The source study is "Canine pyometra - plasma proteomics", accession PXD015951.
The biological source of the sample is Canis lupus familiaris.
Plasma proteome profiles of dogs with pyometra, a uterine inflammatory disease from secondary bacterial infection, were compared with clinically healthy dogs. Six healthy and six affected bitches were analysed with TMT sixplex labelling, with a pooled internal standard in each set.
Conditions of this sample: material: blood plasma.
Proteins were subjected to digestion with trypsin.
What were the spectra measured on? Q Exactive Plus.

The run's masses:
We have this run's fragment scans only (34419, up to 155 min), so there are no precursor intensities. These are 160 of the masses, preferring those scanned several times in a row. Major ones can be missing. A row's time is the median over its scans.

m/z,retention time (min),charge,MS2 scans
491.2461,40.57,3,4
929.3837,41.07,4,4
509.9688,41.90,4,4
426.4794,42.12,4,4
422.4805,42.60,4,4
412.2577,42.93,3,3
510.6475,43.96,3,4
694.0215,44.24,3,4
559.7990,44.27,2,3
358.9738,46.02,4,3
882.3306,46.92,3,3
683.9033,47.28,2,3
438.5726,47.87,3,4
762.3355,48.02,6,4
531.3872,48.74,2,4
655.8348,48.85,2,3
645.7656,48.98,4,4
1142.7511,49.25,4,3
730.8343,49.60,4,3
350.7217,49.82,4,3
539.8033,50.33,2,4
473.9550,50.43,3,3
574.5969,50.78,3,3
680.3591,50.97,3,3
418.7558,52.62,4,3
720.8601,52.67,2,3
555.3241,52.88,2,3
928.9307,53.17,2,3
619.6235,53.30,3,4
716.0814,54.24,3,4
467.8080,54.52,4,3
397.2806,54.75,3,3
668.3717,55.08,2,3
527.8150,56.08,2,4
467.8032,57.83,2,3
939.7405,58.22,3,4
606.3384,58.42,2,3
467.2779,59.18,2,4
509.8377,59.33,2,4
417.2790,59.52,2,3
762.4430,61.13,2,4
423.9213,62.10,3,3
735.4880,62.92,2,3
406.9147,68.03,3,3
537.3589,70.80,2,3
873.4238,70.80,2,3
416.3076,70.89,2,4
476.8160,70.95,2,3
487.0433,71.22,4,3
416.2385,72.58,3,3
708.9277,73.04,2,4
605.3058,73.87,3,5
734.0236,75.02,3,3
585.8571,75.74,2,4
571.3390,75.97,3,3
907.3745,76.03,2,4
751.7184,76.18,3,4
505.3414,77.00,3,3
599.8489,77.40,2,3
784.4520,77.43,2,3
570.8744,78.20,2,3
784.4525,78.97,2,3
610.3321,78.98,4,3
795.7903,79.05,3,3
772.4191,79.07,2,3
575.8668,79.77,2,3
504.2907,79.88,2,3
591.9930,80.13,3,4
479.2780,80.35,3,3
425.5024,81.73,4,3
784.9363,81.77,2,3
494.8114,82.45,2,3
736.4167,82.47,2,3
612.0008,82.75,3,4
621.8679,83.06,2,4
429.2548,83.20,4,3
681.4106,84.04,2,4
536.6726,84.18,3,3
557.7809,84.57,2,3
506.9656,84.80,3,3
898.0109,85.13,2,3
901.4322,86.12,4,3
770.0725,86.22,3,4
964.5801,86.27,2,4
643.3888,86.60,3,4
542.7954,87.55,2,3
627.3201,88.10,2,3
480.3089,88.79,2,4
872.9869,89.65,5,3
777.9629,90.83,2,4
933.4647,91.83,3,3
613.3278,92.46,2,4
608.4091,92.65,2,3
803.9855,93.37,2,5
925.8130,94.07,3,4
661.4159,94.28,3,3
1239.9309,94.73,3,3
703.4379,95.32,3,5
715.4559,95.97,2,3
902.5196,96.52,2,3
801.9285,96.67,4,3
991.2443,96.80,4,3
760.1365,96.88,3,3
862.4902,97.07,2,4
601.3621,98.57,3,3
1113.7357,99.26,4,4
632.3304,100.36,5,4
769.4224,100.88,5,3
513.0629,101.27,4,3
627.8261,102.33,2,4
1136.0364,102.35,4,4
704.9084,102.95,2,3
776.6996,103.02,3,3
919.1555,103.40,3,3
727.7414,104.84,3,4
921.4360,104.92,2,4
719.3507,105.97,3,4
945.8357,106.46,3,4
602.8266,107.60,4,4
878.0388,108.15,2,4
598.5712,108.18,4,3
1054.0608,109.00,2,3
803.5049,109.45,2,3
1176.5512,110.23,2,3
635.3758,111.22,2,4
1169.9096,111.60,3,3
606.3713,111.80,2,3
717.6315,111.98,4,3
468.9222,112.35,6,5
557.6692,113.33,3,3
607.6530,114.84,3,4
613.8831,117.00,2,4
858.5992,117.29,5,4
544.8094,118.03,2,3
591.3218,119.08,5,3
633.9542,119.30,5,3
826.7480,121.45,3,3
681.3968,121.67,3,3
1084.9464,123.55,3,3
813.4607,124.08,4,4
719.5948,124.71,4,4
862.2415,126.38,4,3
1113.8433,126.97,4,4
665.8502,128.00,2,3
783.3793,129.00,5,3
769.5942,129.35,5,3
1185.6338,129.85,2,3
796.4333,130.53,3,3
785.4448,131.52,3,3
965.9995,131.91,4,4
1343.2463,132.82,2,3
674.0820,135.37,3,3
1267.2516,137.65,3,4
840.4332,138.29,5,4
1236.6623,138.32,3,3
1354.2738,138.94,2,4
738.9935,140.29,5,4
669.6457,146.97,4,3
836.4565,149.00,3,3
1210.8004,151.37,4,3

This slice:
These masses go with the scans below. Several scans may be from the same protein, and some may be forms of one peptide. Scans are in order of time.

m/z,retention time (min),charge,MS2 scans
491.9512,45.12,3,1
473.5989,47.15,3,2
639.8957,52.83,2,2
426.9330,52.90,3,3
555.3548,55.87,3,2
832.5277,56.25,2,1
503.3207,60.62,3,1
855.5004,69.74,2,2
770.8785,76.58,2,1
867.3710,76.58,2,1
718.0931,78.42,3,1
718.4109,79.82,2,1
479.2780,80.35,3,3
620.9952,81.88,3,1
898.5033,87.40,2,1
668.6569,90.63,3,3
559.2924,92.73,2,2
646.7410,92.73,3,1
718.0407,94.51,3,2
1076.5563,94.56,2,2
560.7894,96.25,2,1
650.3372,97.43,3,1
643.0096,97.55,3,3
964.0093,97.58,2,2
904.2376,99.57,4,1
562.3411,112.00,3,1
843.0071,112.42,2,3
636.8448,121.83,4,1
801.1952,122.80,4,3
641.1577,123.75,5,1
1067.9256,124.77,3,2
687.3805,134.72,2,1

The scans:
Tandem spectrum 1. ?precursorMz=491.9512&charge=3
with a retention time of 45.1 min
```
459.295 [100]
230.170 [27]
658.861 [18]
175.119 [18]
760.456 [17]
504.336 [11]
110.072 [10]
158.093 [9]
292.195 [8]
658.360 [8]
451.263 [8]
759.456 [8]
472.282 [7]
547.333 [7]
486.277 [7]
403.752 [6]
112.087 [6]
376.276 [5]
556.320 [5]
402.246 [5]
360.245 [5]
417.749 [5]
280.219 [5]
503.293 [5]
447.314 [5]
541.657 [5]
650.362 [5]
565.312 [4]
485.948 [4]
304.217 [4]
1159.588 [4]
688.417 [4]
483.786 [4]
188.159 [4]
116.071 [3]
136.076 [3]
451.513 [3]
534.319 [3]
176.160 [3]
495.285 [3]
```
Putative IDs:
1. [TMT6plex]-K[TMT6plex]SC[Carbamidomethyl]HTGLGR, 0.85
Protein: Serotransferrin (INHCA, A0A8C0TKF4)
Assignments: 110.072 imm H, 112.087 imm R-NH3, 158.093 y1-NH3, 175.119 y1, 230.170 cleaved tag, 402.246 y4, 417.749 b3²⁺, 485.948 parent-H2O³⁺, 486.277 b4²⁺, 503.293 y5, 565.312 b6²⁺, 650.362 b8²⁺

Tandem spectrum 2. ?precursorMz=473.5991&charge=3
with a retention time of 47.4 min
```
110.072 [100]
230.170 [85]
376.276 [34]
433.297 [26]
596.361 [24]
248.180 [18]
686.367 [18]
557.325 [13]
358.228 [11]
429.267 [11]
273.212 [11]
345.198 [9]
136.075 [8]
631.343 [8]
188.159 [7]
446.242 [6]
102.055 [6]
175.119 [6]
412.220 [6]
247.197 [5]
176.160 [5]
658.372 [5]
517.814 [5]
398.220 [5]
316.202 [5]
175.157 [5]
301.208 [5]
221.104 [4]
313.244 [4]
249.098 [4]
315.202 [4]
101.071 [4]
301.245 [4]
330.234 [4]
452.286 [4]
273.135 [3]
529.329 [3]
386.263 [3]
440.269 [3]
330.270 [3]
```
Putative IDs:
1. [TMT6plex]-QAQEHYGK[TMT6plex], 0.99
Protein: Serotransferrin (INHCA, A0A8C0TKF4)
Assignments: 101.071 imm Q, 102.055 imm E, 110.072 imm H, 136.075 imm Y, 230.170 cleaved tag, 330.234 a1, 358.228 b1, 376.276 y1, 412.220 b5²⁺, 429.267 b2, 433.297 y2, 529.329 a3, 557.325 b3, 596.361 y3, 658.372 a4, 686.367 b4

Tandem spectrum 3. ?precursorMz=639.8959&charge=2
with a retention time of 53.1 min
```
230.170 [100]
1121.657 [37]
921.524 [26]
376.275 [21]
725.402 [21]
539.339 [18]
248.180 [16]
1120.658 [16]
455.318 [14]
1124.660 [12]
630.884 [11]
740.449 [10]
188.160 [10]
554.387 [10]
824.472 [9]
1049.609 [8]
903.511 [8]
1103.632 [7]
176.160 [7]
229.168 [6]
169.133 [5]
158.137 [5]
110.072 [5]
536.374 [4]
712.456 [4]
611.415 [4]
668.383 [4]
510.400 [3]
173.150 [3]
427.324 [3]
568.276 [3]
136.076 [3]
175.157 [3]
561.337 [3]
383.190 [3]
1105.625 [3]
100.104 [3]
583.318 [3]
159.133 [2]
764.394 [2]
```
Putative IDs:
1. K[TMT6plex]PVGEYK[TMT6plex], 0.90
Protein: Serotransferrin (INHCA, A0A8C0TKF4)
Assignments: 136.076 imm Y, 230.170 cleaved tag, 376.275 y1, 383.190 int. PVGE, 427.324 a2, 455.318 b2, 536.374 b3-H2O, 539.339 y2, 554.387 b3, 630.884 parent-H2O²⁺, 668.383 y3, 712.456 a5, 725.402 y4, 740.449 b5, 824.472 y5, 903.511 b6, 921.524 y6

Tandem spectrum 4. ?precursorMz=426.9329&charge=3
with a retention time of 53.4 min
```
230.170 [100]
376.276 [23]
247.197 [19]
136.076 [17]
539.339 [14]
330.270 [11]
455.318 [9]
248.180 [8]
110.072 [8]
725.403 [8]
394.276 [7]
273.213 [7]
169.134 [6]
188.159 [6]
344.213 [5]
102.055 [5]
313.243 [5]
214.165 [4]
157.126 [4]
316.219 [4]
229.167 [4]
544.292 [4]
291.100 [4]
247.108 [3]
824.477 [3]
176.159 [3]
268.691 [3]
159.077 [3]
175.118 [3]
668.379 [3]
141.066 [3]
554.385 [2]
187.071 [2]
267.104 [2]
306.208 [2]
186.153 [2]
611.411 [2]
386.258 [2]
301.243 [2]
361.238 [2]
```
The same neutral mass as scan 3, at another charge and at about the same time. Recurring here: scan 3's b2, b3, y1, y2, y3, y4 and y5.
Putative IDs:
1. K[TMT6plex]PVGEYK[TMT6plex], 0.80
Protein: Serotransferrin (INHCA, A0A8C0TKF4), if the peptide is right
Assignments: 102.055 imm E, 136.076 imm Y, 230.170 cleaved tag, 268.691 b3-H2O²⁺, 306.208 b4²⁺, 330.270 a1, 376.276 y1, 455.318 b2, 539.339 y2, 554.385 b3, 611.411 b4, 668.379 y3, 725.403 y4, 824.477 y5

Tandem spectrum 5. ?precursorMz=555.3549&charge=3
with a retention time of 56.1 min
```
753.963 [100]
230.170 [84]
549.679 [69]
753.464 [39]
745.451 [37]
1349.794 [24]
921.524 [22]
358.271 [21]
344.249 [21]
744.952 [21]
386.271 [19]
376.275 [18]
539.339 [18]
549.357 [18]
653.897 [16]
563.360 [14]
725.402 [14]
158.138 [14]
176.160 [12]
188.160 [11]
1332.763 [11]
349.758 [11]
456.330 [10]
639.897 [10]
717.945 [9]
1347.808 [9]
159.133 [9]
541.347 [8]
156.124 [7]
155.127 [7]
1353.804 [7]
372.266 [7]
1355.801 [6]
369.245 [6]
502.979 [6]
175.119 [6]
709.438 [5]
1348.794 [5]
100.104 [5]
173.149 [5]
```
Relative to scan 3, the neutral mass is about 385.27 Da heavier. The peaks in common include that scan's y1, y2, y4 and y6.
Putative IDs:
1. [TMT6plex]-RK[TMT6plex]PVGEYK[TMT6plex], 0.99
Protein: Serotransferrin (INHCA, A0A8C0TKF4)
Assignments: 230.170 cleaved tag, 372.266 b2²⁺, 376.275 y1, 386.271 b1, 539.339 y2, 549.679 parent-NH3³⁺, 563.360 b6²⁺, 639.897 y7²⁺, 725.402 y4, 921.524 y6

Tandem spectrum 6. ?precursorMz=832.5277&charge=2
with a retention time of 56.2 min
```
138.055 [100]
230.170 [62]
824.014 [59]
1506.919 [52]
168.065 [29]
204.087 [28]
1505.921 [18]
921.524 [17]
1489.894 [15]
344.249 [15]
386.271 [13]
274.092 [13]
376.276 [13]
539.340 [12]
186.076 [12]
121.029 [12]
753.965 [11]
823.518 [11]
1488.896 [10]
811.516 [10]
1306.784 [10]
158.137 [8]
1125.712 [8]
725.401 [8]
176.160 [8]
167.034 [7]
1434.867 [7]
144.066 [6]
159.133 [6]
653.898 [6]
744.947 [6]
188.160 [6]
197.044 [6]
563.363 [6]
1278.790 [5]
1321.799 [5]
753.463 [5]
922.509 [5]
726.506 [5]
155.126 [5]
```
Same neutral mass as scan 5, at another charge and at about the same time. Shared peaks include that scan's b1, b6²⁺, y1, y2, y4 and y6.
Putative IDs:
1. [TMT6plex]-RK[TMT6plex]PVGEYK[TMT6plex], 0.99
Protein: Serotransferrin (INHCA, A0A8C0TKF4)
Assignments: 230.170 cleaved tag, 376.276 y1, 386.271 b1, 539.340 y2, 563.363 b6²⁺, 725.401 y4, 726.506 b2-NH3, 823.518 parent-H2O²⁺, 824.014 parent-NH3²⁺, 921.524 y6, 1125.712 b6, 1278.790 y7

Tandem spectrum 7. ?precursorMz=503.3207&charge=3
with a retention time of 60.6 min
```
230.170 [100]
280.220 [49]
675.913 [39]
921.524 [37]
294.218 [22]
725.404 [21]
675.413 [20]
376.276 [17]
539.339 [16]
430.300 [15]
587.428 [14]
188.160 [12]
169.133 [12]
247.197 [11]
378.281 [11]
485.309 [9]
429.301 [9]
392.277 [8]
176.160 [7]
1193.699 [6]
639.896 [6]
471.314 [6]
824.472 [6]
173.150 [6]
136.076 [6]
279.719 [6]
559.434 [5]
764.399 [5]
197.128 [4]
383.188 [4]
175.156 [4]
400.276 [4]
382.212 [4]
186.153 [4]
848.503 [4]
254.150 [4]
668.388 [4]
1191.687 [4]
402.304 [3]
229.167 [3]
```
Against scan 3, this peptide measures about 229.16 Da heavier. Shared peaks include that scan's y1, y2, y3, y4, y5 and y6.
Putative IDs:
1. [TMT6plex]-K[TMT6plex]PVGEYK[TMT6plex], 0.99
Protein: Serotransferrin (INHCA, A0A8C0TKF4)
Assignments: 136.076 imm Y, 230.170 cleaved tag, 254.150 int. PVG, 294.218 b1²⁺, 376.276 y1, 392.277 b3²⁺, 485.309 b5²⁺, 539.339 y2, 559.434 a1, 587.428 b1, 668.388 y3, 725.404 y4, 824.472 y5, 921.524 y6

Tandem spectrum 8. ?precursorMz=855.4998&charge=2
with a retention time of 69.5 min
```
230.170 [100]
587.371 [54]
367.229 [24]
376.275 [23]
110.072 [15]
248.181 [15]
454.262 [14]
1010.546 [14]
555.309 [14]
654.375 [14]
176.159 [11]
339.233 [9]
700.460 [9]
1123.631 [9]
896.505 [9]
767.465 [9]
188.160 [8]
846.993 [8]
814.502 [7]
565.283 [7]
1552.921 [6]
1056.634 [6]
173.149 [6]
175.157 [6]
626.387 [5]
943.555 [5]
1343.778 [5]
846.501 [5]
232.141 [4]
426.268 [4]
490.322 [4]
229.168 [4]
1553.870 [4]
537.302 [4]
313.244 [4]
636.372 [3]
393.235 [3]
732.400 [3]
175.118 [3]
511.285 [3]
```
Putative IDs:
1. [TMT6plex]-HSTVLENLPNK[TMT6plex], 0.99
Protein: Serotransferrin (INHCA, A0A8C0TKF4)
Assignments: 110.072 imm H, 230.170 cleaved tag, 339.233 a1, 367.229 b1, 376.275 y1, 426.268 a2, 454.262 b2, 490.322 y2, 537.302 b3-H2O, 555.309 b3, 587.371 y3, 626.387 a4, 636.372 b4-H2O, 654.375 b4, 700.460 y4, 767.465 b5, 814.502 y5, 846.501 parent-H2O²⁺, 846.993 parent-NH3²⁺, 896.505 b6, 943.555 y6, 1010.546 b7, 1056.634 y7, 1123.631 b8, 1343.778 y10

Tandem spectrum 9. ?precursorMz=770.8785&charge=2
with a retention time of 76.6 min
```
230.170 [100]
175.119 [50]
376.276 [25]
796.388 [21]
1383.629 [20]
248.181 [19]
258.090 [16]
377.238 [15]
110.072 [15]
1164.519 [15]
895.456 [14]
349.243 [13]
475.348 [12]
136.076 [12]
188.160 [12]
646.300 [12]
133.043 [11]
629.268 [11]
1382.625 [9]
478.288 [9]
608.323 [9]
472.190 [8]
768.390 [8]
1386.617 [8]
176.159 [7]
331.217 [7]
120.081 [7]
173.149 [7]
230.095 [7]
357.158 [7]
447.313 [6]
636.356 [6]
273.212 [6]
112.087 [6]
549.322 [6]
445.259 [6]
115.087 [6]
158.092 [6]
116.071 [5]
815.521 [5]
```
Putative IDs:
1. [TMT6plex]-FTASC[Carbamidomethyl]VPC[Carbamidomethyl]VDR, 0.99
Protein: Serotransferrin (INHCA, A0A8C0TKF4)
Assignments: 112.087 imm R-NH3, 120.081 imm F, 133.043 imm C(cam), 158.092 y1-NH3, 175.119 y1, 230.170 cleaved tag, 349.243 a1, 357.158 int. C[Carbamidomethyl]VP, 377.238 b1, 472.190 int. PC[Carbamidomethyl]VD, 478.288 b2, 549.322 b3, 629.268 y5-NH3, 636.356 b4, 646.300 y5, 768.390 a5, 796.388 b5, 895.456 b6, 1164.519 y10

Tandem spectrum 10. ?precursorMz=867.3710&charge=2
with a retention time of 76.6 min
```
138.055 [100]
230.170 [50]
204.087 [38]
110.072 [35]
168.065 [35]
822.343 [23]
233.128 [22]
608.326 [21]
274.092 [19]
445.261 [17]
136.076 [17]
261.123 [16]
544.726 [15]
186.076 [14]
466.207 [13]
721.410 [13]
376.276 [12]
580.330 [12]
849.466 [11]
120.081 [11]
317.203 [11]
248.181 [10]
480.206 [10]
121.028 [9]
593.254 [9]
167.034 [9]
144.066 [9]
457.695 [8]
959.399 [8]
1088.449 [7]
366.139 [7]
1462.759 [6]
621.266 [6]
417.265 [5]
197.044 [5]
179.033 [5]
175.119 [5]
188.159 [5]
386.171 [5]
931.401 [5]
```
Putative IDs:
1. [TMT6plex]-C[Carbamidomethyl]AC[Carbamidomethyl]SNHEPYFGY, 0.99
Protein: Serotransferrin (INHCA, A0A8C0TKF4)
Assignments: 110.072 imm H, 120.081 imm F, 136.076 imm Y, 230.170 cleaved tag, 386.171 y3, 480.206 b6²⁺, 544.726 b7²⁺, 593.254 b8²⁺, 621.266 b3, 822.343 b5, 931.401 a6, 959.399 b6, 1088.449 b7

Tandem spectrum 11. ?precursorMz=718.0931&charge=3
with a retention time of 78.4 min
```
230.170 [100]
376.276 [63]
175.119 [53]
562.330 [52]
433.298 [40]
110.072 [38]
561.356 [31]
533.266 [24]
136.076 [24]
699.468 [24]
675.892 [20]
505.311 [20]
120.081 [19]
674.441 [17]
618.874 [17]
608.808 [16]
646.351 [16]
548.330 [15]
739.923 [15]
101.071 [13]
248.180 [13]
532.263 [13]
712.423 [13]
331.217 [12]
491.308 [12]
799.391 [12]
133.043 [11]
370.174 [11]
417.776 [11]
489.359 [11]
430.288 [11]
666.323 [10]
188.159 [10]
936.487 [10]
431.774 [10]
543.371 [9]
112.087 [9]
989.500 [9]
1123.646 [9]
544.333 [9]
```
Putative IDs:
1. [TMT6plex]-K[TMT6plex]SSTFNLNQLQGK[TMT6plex], 0.99
Protein: Serotransferrin (INHCA, A0A8C0TKF4)
Assignments: 101.071 imm Q, 120.081 imm F, 230.170 cleaved tag, 376.276 y1, 431.774 b4²⁺, 433.298 y2, 505.311 b5²⁺, 544.333 y3-NH3, 561.356 y3, 562.330 b6²⁺, 618.874 b7²⁺, 674.441 y4, 675.892 b8²⁺, 712.423 parent-NH3³⁺, 739.923 b9²⁺, 1123.646 b6

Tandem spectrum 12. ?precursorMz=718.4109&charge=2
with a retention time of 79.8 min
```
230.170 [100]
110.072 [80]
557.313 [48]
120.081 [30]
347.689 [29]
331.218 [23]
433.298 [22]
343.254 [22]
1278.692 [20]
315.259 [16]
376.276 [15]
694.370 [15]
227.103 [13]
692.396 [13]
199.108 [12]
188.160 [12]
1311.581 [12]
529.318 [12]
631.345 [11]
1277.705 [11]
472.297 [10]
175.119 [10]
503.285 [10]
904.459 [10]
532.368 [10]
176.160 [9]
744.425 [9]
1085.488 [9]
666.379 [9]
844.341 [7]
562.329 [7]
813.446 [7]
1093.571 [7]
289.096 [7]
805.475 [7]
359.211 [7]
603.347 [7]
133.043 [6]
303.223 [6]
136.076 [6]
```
Putative IDs:
1. [TMT6plex]-LC[Carbamidomethyl]QLC[Carbamidomethyl]VGK[TMT6plex], 0.99
Protein: Serotransferrin (INHCA, A0A8C0TKF4)
Assignments: 133.043 imm C(cam), 230.170 cleaved tag, 315.259 a1, 343.254 b1, 376.276 y1, 433.298 y2, 503.285 b2, 532.368 y3, 603.347 a3, 631.345 b3, 692.396 y4, 744.425 b4, 805.475 y5, 904.459 b5, 1093.571 y7

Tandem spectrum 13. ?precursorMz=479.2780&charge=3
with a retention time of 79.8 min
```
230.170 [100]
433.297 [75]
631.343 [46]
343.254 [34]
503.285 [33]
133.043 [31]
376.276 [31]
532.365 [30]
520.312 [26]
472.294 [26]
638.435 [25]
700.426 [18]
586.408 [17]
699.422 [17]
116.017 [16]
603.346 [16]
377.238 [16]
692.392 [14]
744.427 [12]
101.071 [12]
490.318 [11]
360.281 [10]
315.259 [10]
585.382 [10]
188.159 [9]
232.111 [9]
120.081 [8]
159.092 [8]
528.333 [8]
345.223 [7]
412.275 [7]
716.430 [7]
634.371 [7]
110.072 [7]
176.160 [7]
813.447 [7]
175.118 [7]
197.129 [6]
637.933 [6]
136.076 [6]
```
The same neutral mass as scan 12, at another charge and at about the same time. The peaks in common include that scan's b1, b2, b3, b4, y1, y2, y3 and y4.
Putative IDs:
1. [TMT6plex]-LC[Carbamidomethyl]QLC[Carbamidomethyl]VGK[TMT6plex], 0.99
Protein: Serotransferrin (INHCA, A0A8C0TKF4)
Assignments: 101.071 imm Q, 133.043 imm C(cam), 230.170 cleaved tag, 315.259 a1, 343.254 b1, 376.276 y1, 433.297 y2, 503.285 b2, 532.365 y3, 603.346 a3, 631.343 b3, 692.392 y4, 716.430 a4, 744.427 b4

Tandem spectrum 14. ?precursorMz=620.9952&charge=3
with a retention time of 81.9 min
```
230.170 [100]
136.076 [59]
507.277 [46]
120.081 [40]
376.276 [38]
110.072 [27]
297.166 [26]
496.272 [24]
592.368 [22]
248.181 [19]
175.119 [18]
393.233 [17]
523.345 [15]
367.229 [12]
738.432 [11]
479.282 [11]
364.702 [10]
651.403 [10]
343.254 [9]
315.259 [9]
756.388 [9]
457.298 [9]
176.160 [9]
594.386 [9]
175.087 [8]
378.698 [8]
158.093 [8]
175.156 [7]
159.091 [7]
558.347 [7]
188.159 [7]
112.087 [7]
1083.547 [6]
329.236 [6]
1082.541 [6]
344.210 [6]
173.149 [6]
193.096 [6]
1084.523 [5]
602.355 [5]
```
Putative IDs:
1. [TMT6plex]-HEPYFGYSGAFK[TMT6plex], 0.99
Protein: Serotransferrin (INHCA, A0A8C0TKF4)
Assignments: 110.072 imm H, 120.081 imm F, 136.076 imm Y, 230.170 cleaved tag, 297.166 b3²⁺, 367.229 b1, 376.276 y1, 378.698 b4²⁺, 496.272 b2, 523.345 y2, 594.386 y3, 651.403 y4, 738.432 y5, 756.388 b4

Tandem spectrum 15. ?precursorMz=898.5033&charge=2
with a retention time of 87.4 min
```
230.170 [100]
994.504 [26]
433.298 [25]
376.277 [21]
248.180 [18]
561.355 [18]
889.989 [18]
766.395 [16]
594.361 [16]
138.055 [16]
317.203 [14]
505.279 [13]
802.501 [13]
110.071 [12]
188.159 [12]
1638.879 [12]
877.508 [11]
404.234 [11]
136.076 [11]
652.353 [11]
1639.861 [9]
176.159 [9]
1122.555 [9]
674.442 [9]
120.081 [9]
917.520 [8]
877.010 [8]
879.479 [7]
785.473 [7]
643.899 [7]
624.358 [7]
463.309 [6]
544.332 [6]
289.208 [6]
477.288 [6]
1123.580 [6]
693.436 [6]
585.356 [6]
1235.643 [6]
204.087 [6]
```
Against scan 11, the neutral mass is about 356.27 Da lighter. The peaks in common include that scan's y1, y2, y3 and y4.
Putative IDs:
1. [TMT6plex]-SSTFNLN[Deamidated]QLQGK[TMT6plex], 0.99
Protein: Serotransferrin (INHCA, A0A8C0TKF4)
Assignments: 120.081 imm F, 230.170 cleaved tag, 289.208 a1, 317.203 b1, 376.277 y1, 404.234 b2, 433.298 y2, 477.288 a3, 505.279 b3, 544.332 y3-NH3, 561.355 y3, 624.358 a4, 652.353 b4, 674.442 y4, 766.395 b5, 785.473 y5-NH3, 802.501 y5, 879.479 b6, 889.989 parent-NH3²⁺, 917.520 y6, 994.504 b7, 1122.555 b8, 1235.643 b9

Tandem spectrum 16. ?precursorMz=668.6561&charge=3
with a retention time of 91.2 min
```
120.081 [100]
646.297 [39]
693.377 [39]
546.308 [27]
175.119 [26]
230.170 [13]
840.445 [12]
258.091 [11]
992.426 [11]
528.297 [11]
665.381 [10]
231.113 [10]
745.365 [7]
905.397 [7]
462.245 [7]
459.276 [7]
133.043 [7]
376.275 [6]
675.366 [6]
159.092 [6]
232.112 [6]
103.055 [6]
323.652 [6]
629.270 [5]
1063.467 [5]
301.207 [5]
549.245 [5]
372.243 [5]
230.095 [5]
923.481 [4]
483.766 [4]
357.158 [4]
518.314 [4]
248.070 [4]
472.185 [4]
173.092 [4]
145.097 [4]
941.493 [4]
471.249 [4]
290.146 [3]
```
Relative to scan 9, this peptide measures about 463.20 Da heavier. Shared peaks include scan 9's y1 and y5. Shifted by that mass: scan 9's b1 to 840.445 (b6 here), b2 to 941.493 (b7 here).
Putative IDs:
1. [TMT6plex]-AASSFFTASC[Carbamidomethyl]VPC[Carbamidomethyl]VDR, 0.99
Protein: Serotransferrin (INHCA, A0A8C0TKF4)
Assignments: 120.081 imm F, 133.043 imm C(cam), 145.097 int. TA-CO, 173.092 int. TA, 175.119 y1, 230.095 int. PC[Carbamidomethyl]-CO, 230.170 cleaved tag, 248.070 int. SC[Carbamidomethyl], 258.091 int. PC[Carbamidomethyl], 290.146 y2, 301.207 b1, 323.652 y5²⁺, 357.158 int. C[Carbamidomethyl]VP, 372.243 b2, 459.276 b3, 472.185 int. PC[Carbamidomethyl]VD, 518.314 a4, 528.297 b4-H2O, 546.308 b4, 549.245 y4, 629.270 y5-NH3, 646.297 y5, 665.381 a5, 675.366 b5-H2O, 693.377 b5, 745.365 y6, 840.445 b6, 905.397 y7, 923.481 b7-H2O, 941.493 b7, 992.426 y8, 1063.467 y9

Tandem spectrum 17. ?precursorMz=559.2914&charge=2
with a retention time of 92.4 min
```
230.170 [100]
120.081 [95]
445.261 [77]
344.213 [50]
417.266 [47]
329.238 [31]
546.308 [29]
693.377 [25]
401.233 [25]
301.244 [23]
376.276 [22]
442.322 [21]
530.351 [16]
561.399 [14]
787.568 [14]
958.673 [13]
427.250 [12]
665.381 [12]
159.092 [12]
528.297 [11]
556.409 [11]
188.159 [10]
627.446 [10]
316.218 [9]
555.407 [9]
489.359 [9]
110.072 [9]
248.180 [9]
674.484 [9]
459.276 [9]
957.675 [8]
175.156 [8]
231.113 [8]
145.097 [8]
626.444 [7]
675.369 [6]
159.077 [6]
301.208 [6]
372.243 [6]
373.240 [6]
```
Relative to scan 16, this peptide measures about 886.38 Da lighter. Shared peaks include scan 16's b1, b2, b3, b4 and b5.
Putative IDs:
1. [TMT6plex]-AASSFFTAS, 0.98
Protein: Serotransferrin (INHCA, A0A8C0TKF4)
Assignments: 120.081 imm F, 159.077 y2-H2O, 230.170 cleaved tag, 301.208 b1, 372.243 b2, 459.276 b3, 528.297 b4-H2O, 546.308 b4, 665.381 a5, 675.369 b5-H2O, 693.377 b5

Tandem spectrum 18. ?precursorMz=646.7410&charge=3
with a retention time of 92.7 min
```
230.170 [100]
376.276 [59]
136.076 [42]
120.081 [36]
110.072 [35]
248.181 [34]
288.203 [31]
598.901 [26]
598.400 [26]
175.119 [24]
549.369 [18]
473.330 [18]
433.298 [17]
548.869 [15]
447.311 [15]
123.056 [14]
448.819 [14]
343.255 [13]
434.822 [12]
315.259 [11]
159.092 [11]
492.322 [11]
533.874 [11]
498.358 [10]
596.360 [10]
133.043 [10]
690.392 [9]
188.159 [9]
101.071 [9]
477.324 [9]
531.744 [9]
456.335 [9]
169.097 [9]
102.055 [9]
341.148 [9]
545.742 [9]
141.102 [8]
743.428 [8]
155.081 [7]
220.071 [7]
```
Putative IDs:
1. [TMT6plex]-LK[TMT6plex]PVVAEFYGK[TMT6plex], 0.99
Protein: Serotransferrin (INHCA, A0A8C0TKF4)
Assignments: 102.055 imm E, 120.081 imm F, 136.076 imm Y, 230.170 cleaved tag, 315.259 a1, 343.255 b1, 376.276 y1, 433.298 y2, 448.819 b4²⁺, 498.358 b5²⁺, 533.874 b6²⁺, 596.360 y3, 598.400 b7²⁺, 598.901 b7²⁺ isotope, 743.428 y4

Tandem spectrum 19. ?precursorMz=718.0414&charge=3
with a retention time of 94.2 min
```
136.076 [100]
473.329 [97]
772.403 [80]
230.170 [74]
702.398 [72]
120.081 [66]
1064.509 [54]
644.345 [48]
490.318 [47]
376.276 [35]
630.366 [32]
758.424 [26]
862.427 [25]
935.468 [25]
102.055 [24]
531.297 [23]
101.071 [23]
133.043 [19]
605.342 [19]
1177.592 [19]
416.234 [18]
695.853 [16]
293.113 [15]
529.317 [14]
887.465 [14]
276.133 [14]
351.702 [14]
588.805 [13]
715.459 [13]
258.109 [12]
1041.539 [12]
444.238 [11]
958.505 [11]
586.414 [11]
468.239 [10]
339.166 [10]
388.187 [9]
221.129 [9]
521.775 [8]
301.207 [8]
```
Putative IDs:
1. [TMT6plex]-ADLDQYELLC[Carbamidomethyl]PDNK[TMT6plex], 0.99
Protein: Serotransferrin (INHCA, A0A8C0TKF4)
Assignments: 101.071 imm Q, 102.055 imm E, 133.043 imm C(cam), 136.076 imm Y, 230.170 cleaved tag, 293.113 int. YE, 301.207 b1, 351.702 y4²⁺, 376.276 y1, 416.234 b2, 490.318 y2, 529.317 b3, 605.342 y3, 644.345 b4, 702.398 y4, 772.403 b5, 862.427 y5, 935.468 b6, 1064.509 b7, 1177.592 b8
Probably co-isolated: [TMT6plex]-AETVQEATFQVELPK[TMT6plex], 3+, precursor 716.74. Ions: 473.329 y2, 531.297 b3, 586.414 y3, 630.366 b4, 715.459 y4, 758.424 b5, 887.465 b6, 958.505 b7

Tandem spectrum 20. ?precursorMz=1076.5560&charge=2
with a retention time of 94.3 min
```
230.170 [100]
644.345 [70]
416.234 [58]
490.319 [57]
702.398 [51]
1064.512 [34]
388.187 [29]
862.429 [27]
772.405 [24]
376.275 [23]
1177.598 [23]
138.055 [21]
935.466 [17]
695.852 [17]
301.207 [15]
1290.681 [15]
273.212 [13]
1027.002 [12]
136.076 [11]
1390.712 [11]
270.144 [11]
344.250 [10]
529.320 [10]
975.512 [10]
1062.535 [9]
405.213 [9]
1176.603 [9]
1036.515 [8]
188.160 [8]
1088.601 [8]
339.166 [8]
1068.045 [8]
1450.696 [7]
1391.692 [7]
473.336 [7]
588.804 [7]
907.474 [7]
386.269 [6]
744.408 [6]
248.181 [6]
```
The same neutral mass as scan 19, in a different charge state and at about the same time. Shared peaks include that scan's b5, b6, b7, b8, y1, y2, y4 and y5.
Putative IDs:
1. [TMT6plex]-ADLDQYELLC[Carbamidomethyl]PDNK[TMT6plex], 0.99
Protein: Serotransferrin (INHCA, A0A8C0TKF4)
Assignments: 136.076 imm Y, 230.170 cleaved tag, 273.212 a1, 301.207 b1, 376.275 y1, 416.234 b2, 490.319 y2, 529.320 b3, 644.345 b4, 702.398 y4, 744.408 a5, 772.405 b5, 862.429 y5, 907.474 a6, 935.466 b6, 975.512 y6, 1036.515 a7, 1064.512 b7, 1068.045 parent-NH3²⁺, 1088.601 y7, 1177.598 b8, 1290.681 b9, 1450.696 b10

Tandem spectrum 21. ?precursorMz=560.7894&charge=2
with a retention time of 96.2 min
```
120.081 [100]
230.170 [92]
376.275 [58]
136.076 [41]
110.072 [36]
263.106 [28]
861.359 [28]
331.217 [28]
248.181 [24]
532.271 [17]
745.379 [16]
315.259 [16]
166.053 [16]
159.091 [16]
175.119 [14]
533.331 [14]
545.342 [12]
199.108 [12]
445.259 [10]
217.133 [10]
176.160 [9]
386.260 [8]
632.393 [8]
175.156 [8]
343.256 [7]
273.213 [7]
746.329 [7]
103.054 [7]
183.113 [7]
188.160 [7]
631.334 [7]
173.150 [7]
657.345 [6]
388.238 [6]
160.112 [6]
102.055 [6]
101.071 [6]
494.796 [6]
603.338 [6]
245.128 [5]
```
Putative IDs:
1. [TMT6plex]-SAGWNIPM[Oxidation], 0.85
Protein: Serotransferrin (INHCA, A0A8C0TKF4)
Assignments: 102.055 y1-CH4SO, 159.091 imm W, 166.053 y1, 199.108 y2-CH4SO, 230.170 cleaved tag, 263.106 y2, 388.238 b2, 445.259 b3, 603.338 a4, 631.334 b4, 745.379 b5

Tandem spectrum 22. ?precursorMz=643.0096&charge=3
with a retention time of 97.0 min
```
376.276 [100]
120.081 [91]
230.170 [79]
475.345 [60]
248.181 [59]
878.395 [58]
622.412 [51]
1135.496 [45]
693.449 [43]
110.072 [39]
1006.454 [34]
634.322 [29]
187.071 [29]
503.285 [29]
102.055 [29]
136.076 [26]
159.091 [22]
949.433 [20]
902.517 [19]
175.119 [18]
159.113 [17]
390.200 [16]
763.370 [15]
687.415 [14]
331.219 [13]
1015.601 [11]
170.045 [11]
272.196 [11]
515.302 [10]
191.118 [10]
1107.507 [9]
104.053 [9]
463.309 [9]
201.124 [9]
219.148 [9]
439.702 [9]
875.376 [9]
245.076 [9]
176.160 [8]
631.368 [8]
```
Putative IDs:
1. [TMT6plex]-C[Carbamidomethyl]LMEDAGEVAFVK[TMT6plex], 0.99
Protein: Serotransferrin (INHCA, A0A8C0TKF4)
Assignments: 102.055 imm E, 104.053 imm M, 120.081 imm F, 187.071 int. DA, 230.170 cleaved tag, 245.076 int. ED, 376.276 y1, 390.200 b1, 475.345 y2, 503.285 b2, 622.412 y3, 634.322 b3, 693.449 y4, 763.370 b4, 878.395 b5, 949.433 b6, 1006.454 b7, 1107.507 a8, 1135.496 b8

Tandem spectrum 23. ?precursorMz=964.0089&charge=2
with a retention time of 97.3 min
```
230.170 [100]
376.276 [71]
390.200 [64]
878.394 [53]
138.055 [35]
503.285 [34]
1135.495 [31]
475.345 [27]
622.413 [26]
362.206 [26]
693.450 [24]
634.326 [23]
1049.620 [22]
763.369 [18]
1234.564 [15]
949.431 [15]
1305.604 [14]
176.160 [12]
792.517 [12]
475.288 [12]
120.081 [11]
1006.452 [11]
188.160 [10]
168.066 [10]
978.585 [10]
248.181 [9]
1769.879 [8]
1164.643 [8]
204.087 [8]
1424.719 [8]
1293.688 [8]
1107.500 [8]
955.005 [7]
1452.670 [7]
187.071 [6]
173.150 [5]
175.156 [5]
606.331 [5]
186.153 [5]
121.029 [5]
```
Same neutral mass as scan 22, in a different charge state and at about the same time. The peaks in common include that scan's b5, b6, b7, b8, y1, y2, y3 and y4.
Putative IDs:
1. [TMT6plex]-C[Carbamidomethyl]LMEDAGEVAFVK[TMT6plex], 0.99
Protein: Serotransferrin (INHCA, A0A8C0TKF4)
Assignments: 120.081 imm F, 187.071 int. DA, 230.170 cleaved tag, 362.206 a1, 376.276 y1, 390.200 b1, 475.288 a2, 475.345 y2, 503.285 b2, 606.331 a3, 622.413 y3, 634.326 b3, 693.450 y4, 763.369 b4, 792.517 y5, 878.394 b5, 949.431 b6, 955.005 parent-H2O²⁺, 978.585 y7, 1006.452 b7, 1049.620 y8, 1107.500 a8, 1135.495 b8, 1164.643 y9, 1234.564 b9, 1293.688 y10, 1305.604 b10, 1424.719 y11, 1452.670 b11

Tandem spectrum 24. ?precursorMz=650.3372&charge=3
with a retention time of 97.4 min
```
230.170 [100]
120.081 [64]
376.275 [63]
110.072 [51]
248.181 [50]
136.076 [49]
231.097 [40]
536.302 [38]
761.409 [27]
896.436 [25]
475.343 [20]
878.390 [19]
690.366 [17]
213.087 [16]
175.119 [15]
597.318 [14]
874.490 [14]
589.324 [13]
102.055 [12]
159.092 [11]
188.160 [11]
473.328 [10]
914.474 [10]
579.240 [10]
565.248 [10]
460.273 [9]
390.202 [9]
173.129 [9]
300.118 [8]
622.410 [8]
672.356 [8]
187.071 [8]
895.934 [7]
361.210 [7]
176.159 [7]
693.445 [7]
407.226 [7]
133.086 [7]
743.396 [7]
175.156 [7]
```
Compared with scan 22, the neutral mass is about 21.98 Da heavier. Recurring here: that scan's b1, b5, y1, y2, y3 and y4.
Putative IDs:
1. [TMT6plex]-C[Carbamidomethyl]LMEDAGEVAFVK[TMT6plex] and a sodium ion in place of a proton (+21.982 Da), position not fixed by the fragments, 0.90
Protein: Serotransferrin (INHCA, A0A8C0TKF4)
Assignments: 102.055 imm E, 120.081 imm F, 230.170 cleaved tag, 376.275 y1, 390.202 b1, 475.343 y2, 536.302 y8²⁺, 622.410 y3, 693.445 y4, 878.390 b5

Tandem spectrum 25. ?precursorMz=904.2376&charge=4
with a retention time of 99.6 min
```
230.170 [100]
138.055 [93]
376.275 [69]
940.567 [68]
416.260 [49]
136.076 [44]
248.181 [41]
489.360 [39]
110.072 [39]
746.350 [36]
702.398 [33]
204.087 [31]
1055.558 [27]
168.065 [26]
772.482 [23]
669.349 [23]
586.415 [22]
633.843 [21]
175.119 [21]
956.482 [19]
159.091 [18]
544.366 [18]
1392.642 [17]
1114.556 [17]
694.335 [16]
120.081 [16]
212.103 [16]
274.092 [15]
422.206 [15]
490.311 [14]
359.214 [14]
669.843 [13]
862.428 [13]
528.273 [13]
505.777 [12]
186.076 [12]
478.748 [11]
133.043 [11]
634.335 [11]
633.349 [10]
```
Against scan 19, this peptide measures about 1461.82 Da heavier. Shared peaks include scan 19's y1, y4 and y5.
Putative IDs:
1. [TMT6plex]-HSTVLENLPNK[TMT6plex]ADLDQYELLC[Carbamidomethyl]PDNK[TMT6plex], 0.60
Protein: Serotransferrin (INHCA, A0A8C0TKF4), if the peptide is right
Assignments: 110.072 imm H, 133.043 imm C(cam), 136.076 imm Y, 230.170 cleaved tag, 376.275 y1, 505.777 b7²⁺, 702.398 y4, 862.428 y5

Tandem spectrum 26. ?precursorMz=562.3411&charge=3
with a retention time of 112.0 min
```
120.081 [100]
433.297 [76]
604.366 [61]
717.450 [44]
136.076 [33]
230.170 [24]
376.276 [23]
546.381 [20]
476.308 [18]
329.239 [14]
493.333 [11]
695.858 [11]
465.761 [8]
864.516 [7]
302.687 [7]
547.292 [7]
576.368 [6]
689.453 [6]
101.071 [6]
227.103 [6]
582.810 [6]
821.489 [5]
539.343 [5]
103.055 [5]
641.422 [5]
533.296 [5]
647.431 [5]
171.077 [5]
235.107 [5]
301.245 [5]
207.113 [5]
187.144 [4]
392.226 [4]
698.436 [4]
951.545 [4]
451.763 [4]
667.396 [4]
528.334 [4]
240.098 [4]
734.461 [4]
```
Putative IDs:
1. [TMT6plex]-VFQLFSSTLGK[TMT6plex], 0.99
Protein: Serotransferrin (INHCA, A0A8C0TKF4)
Assignments: 101.071 imm Q, 120.081 imm F, 207.113 int. FS-CO, 230.170 cleaved tag, 235.107 int. FS, 301.245 a1, 329.239 b1, 376.276 y1, 433.297 y2, 476.308 b2, 546.381 y3, 576.368 a3, 604.366 b3, 647.431 y4, 689.453 a4, 717.450 b4, 734.461 y5, 821.489 y6, 864.516 b5, 951.545 b6

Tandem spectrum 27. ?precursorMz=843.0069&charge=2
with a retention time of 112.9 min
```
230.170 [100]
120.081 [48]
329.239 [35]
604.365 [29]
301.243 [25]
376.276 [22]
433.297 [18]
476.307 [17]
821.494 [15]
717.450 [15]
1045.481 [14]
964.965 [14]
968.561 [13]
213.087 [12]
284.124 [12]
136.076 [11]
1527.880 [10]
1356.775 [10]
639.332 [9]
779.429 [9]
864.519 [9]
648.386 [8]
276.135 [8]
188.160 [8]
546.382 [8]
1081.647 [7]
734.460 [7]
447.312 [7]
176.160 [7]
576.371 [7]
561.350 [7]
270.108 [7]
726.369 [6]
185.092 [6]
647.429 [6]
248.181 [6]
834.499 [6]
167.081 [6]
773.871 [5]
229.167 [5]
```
Same neutral mass as scan 26, in a different charge state. Shared peaks include scan 26's b4, b5, y1, y2, y3, y4, y5 and y6.
Putative IDs:
1. [TMT6plex]-VFQLFSSTLGK[TMT6plex], 0.99
Protein: Serotransferrin (INHCA, A0A8C0TKF4)
Assignments: 120.081 imm F, 230.170 cleaved tag, 276.135 int. FQ, 301.243 a1, 329.239 b1, 376.276 y1, 433.297 y2, 476.307 b2, 546.382 y3, 576.371 a3, 604.365 b3, 647.429 y4, 717.450 b4, 734.460 y5, 821.494 y6, 834.499 parent-NH3²⁺, 864.519 b5, 968.561 y7, 1081.647 y8, 1356.775 y10

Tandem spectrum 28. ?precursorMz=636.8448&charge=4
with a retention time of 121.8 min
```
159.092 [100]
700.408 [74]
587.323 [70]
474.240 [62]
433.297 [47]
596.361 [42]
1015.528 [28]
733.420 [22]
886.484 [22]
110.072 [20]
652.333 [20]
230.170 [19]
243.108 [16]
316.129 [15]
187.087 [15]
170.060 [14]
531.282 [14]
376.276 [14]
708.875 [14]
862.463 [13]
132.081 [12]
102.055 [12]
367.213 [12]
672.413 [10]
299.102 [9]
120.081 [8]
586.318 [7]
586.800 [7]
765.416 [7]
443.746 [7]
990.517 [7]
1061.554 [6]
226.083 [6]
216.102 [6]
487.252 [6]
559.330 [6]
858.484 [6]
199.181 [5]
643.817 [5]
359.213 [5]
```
Relative to scan 2, the neutral mass is about 1125.57 Da heavier. The peaks in common include scan 2's y1, y2 and y3.
Putative IDs:
1. [TMT6plex]-EDLIWELLNQAQEHYGK[TMT6plex], 0.99
Protein: Serotransferrin (INHCA, A0A8C0TKF4)
Assignments: 102.055 imm E, 110.072 imm H, 159.092 imm W, 230.170 cleaved tag, 243.108 int. NQ, 316.129 int. WE, 359.213 b1, 367.213 y4²⁺, 376.276 y1, 433.297 y2, 474.240 b2, 487.252 y6-NH3²⁺, 531.282 y7²⁺, 559.330 a3, 586.800 y8-NH3²⁺, 587.323 b3, 596.361 y3, 643.817 y9-NH3²⁺, 652.333 y9²⁺, 672.413 a4, 700.408 b4, 708.875 y10²⁺, 733.420 y4, 765.416 y11²⁺, 862.463 y5, 886.484 b5, 990.517 y6, 1015.528 b6, 1061.554 y7

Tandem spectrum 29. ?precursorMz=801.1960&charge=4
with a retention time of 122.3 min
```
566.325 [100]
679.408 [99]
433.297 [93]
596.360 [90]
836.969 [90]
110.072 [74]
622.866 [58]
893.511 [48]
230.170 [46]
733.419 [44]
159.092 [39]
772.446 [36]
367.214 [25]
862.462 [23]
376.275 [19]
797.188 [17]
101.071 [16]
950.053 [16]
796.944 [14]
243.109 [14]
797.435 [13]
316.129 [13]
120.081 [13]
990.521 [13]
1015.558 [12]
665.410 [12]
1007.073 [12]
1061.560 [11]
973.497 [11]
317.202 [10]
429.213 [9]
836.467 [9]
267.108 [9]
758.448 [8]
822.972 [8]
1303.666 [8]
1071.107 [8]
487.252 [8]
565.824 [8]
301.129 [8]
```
Relative to scan 28, the neutral mass is about 657.40 Da heavier. Shared peaks include scan 28's y1, y2, y3, y4, y4²⁺, y5, y6 and y7.
Putative IDs:
1. [TMT6plex]-SVGGK[TMT6plex]EDLIWELLNQAQEHYGK[TMT6plex], 0.99
Protein: Serotransferrin (INHCA, A0A8C0TKF4)
Assignments: 101.071 imm Q, 110.072 imm H, 159.092 imm W, 230.170 cleaved tag, 243.109 int. NQ, 267.108 int. EH, 301.129 int. HY, 316.129 int. WE, 317.202 b1, 367.214 y4²⁺, 376.275 y1, 429.213 int. IWE, 433.297 y2, 487.252 y6-NH3²⁺, 566.325 b7²⁺, 596.360 y3, 622.866 b8²⁺, 679.408 b9²⁺, 733.419 y4, 772.446 b10²⁺, 796.944 parent-NH3⁴⁺, 797.188 parent-NH3⁴⁺ isotope, 797.435 parent-NH3⁴⁺ 2nd isotope, 836.969 b11²⁺, 862.462 y5, 893.511 b12²⁺, 950.053 b13²⁺, 973.497 y6-NH3, 990.521 y6, 1007.073 b14²⁺, 1061.560 y7, 1071.107 b15²⁺, 1303.666 y9

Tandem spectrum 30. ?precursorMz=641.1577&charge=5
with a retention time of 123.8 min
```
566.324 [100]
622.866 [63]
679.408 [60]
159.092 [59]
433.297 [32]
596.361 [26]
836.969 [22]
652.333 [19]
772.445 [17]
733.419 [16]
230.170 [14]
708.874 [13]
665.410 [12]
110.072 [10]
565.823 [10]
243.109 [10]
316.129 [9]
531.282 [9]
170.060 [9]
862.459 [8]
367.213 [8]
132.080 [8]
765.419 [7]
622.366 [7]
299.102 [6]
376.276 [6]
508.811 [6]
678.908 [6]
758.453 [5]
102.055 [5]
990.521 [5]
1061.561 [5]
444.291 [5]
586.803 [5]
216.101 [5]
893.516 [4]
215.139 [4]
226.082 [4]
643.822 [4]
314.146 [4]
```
Same neutral mass as scan 29, at another charge. Shared peaks include scan 29's y1, y2, y3, y4, y4²⁺, y5, y6 and y7.
Putative IDs:
1. [TMT6plex]-SVGGK[TMT6plex]EDLIWELLNQAQEHYGK[TMT6plex], 0.99
Protein: Serotransferrin (INHCA, A0A8C0TKF4)
Assignments: 102.055 imm E, 110.072 imm H, 159.092 imm W, 230.170 cleaved tag, 243.109 int. NQ, 314.146 int. NQA, 316.129 int. WE, 367.213 y4²⁺, 376.276 y1, 433.297 y2, 444.291 b5²⁺, 508.811 b6²⁺, 531.282 y7²⁺, 566.324 b7²⁺, 586.803 y8-NH3²⁺, 596.361 y3, 622.866 b8²⁺, 643.822 y9-NH3²⁺, 652.333 y9²⁺, 679.408 b9²⁺, 708.874 y10²⁺, 733.419 y4, 765.419 y11²⁺, 772.445 b10²⁺, 836.969 b11²⁺, 862.459 y5, 893.516 b12²⁺, 990.521 y6, 1061.561 y7

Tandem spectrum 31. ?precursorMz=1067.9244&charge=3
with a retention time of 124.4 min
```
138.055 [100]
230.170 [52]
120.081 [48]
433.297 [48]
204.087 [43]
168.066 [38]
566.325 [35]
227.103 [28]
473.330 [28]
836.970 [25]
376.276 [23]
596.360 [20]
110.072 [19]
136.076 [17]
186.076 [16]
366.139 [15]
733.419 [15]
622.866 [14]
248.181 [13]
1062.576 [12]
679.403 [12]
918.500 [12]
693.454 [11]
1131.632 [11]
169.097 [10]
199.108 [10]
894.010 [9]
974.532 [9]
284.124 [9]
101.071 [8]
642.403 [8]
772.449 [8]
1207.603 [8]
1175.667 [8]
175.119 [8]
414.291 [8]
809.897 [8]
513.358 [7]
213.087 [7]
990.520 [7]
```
The same neutral mass as scan 30, in a different charge state. Shared peaks include scan 30's b9²⁺, b10²⁺, b11²⁺, y1, y2, y3, y4 and y6.
Putative IDs:
1. [TMT6plex]-SVGGK[TMT6plex]EDLIWELLNQAQEHYGK[TMT6plex], 0.90
Protein: Serotransferrin (INHCA, A0A8C0TKF4)
Assignments: 101.071 imm Q, 110.072 imm H, 136.076 imm Y, 230.170 cleaved tag, 376.276 y1, 433.297 y2, 566.325 b7²⁺, 596.360 y3, 622.866 b8²⁺, 679.403 b9²⁺, 733.419 y4, 772.449 b10²⁺, 836.970 b11²⁺, 990.520 y6, 1131.632 b7

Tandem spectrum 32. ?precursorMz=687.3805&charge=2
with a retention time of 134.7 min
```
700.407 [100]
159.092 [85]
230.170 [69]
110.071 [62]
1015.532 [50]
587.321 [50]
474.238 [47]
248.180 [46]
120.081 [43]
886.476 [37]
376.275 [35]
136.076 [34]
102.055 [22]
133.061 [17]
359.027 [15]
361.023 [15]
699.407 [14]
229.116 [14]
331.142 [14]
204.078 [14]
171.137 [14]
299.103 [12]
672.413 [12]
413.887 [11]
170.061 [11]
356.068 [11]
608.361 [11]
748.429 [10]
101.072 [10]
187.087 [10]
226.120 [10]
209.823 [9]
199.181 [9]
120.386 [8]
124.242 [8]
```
Relative to scan 28, the neutral mass is about 1170.60 Da lighter. Recurring here: scan 28's b2, b3, b4, b5 and b6.
Putative IDs:
1. [TMT6plex]-EDLIWELLN, 0.95
Protein: Serotransferrin (INHCA, A0A8C0TKF4)
Assignments: 102.055 imm E, 133.061 y1, 159.092 imm W, 229.116 y2-NH3, 230.170 cleaved tag, 474.238 b2, 587.321 b3, 672.413 a4, 700.407 b4, 886.476 b5, 1015.532 b6

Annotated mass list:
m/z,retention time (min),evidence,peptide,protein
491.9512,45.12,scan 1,[TMT6plex]-K[TMT6plex]SC[Carbamidomethyl]HTGLGR,INHCA
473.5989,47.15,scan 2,[TMT6plex]-QAQEHYGK[TMT6plex],INHCA
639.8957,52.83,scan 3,K[TMT6plex]PVGEYK[TMT6plex],INHCA
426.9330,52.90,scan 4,K[TMT6plex]PVGEYK[TMT6plex] (uncertain),"INHCA, if the peptide is right"
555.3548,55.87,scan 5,[TMT6plex]-RK[TMT6plex]PVGEYK[TMT6plex],INHCA
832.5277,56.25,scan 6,[TMT6plex]-RK[TMT6plex]PVGEYK[TMT6plex],INHCA
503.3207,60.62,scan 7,[TMT6plex]-K[TMT6plex]PVGEYK[TMT6plex],INHCA
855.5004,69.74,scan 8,[TMT6plex]-HSTVLENLPNK[TMT6plex],INHCA
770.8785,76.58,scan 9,[TMT6plex]-FTASC[Carbamidomethyl]VPC[Carbamidomethyl]VDR,INHCA
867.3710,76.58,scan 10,[TMT6plex]-C[Carbamidomethyl]AC[Carbamidomethyl]SNHEPYFGY,INHCA
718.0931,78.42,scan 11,[TMT6plex]-K[TMT6plex]SSTFNLNQLQGK[TMT6plex],INHCA
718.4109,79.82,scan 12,[TMT6plex]-LC[Carbamidomethyl]QLC[Carbamidomethyl]VGK[TMT6plex],INHCA
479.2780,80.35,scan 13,[TMT6plex]-LC[Carbamidomethyl]QLC[Carbamidomethyl]VGK[TMT6plex],INHCA
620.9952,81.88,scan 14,[TMT6plex]-HEPYFGYSGAFK[TMT6plex],INHCA
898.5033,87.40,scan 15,[TMT6plex]-SSTFNLN[Deamidated]QLQGK[TMT6plex],INHCA
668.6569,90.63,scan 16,[TMT6plex]-AASSFFTASC[Carbamidomethyl]VPC[Carbamidomethyl]VDR,INHCA
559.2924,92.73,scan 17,[TMT6plex]-AASSFFTAS,INHCA
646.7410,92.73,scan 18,[TMT6plex]-LK[TMT6plex]PVVAEFYGK[TMT6plex],INHCA
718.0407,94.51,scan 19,[TMT6plex]-ADLDQYELLC[Carbamidomethyl]PDNK[TMT6plex],INHCA
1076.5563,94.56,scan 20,[TMT6plex]-ADLDQYELLC[Carbamidomethyl]PDNK[TMT6plex],INHCA
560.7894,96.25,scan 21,[TMT6plex]-SAGWNIPM[Oxidation],INHCA
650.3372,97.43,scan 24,"[TMT6plex]-C[Carbamidomethyl]LMEDAGEVAFVK[TMT6plex] plus a sodium ion in place of a proton (+21.982 Da), site not determined",INHCA
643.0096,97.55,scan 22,[TMT6plex]-C[Carbamidomethyl]LMEDAGEVAFVK[TMT6plex],INHCA
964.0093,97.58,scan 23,[TMT6plex]-C[Carbamidomethyl]LMEDAGEVAFVK[TMT6plex],INHCA
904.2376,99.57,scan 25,[TMT6plex]-HSTVLENLPNK[TMT6plex]ADLDQYELLC[Carbamidomethyl]PDNK[TMT6plex] (uncertain),"INHCA, if the peptide is right"
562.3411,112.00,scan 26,[TMT6plex]-VFQLFSSTLGK[TMT6plex],INHCA
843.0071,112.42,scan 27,[TMT6plex]-VFQLFSSTLGK[TMT6plex],INHCA
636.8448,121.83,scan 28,[TMT6plex]-EDLIWELLNQAQEHYGK[TMT6plex],INHCA
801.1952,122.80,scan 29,[TMT6plex]-SVGGK[TMT6plex]EDLIWELLNQAQEHYGK[TMT6plex],INHCA
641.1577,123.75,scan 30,[TMT6plex]-SVGGK[TMT6plex]EDLIWELLNQAQEHYGK[TMT6plex],INHCA
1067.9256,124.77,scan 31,[TMT6plex]-SVGGK[TMT6plex]EDLIWELLNQAQEHYGK[TMT6plex],INHCA
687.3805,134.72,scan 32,[TMT6plex]-EDLIWELLN,INHCA

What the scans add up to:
- Scans 1, 2, 3, 5, 6, 7, 8, 9, 10, 11, 12, 13, 14, 15, 16, 17, 18, 19, 20, 21, 22, 23, 24, 26, 27, 28, 29, 30, 31 and 32: 21 peptides of Serotransferrin (INHCA, A0A8C0TKF4). These scans cover residues 147-157, 171-200, 217-232, 238-245, 250-312, 328-349 and 354-364 of its 756 residues. Scans 4 and 25 may belong here too.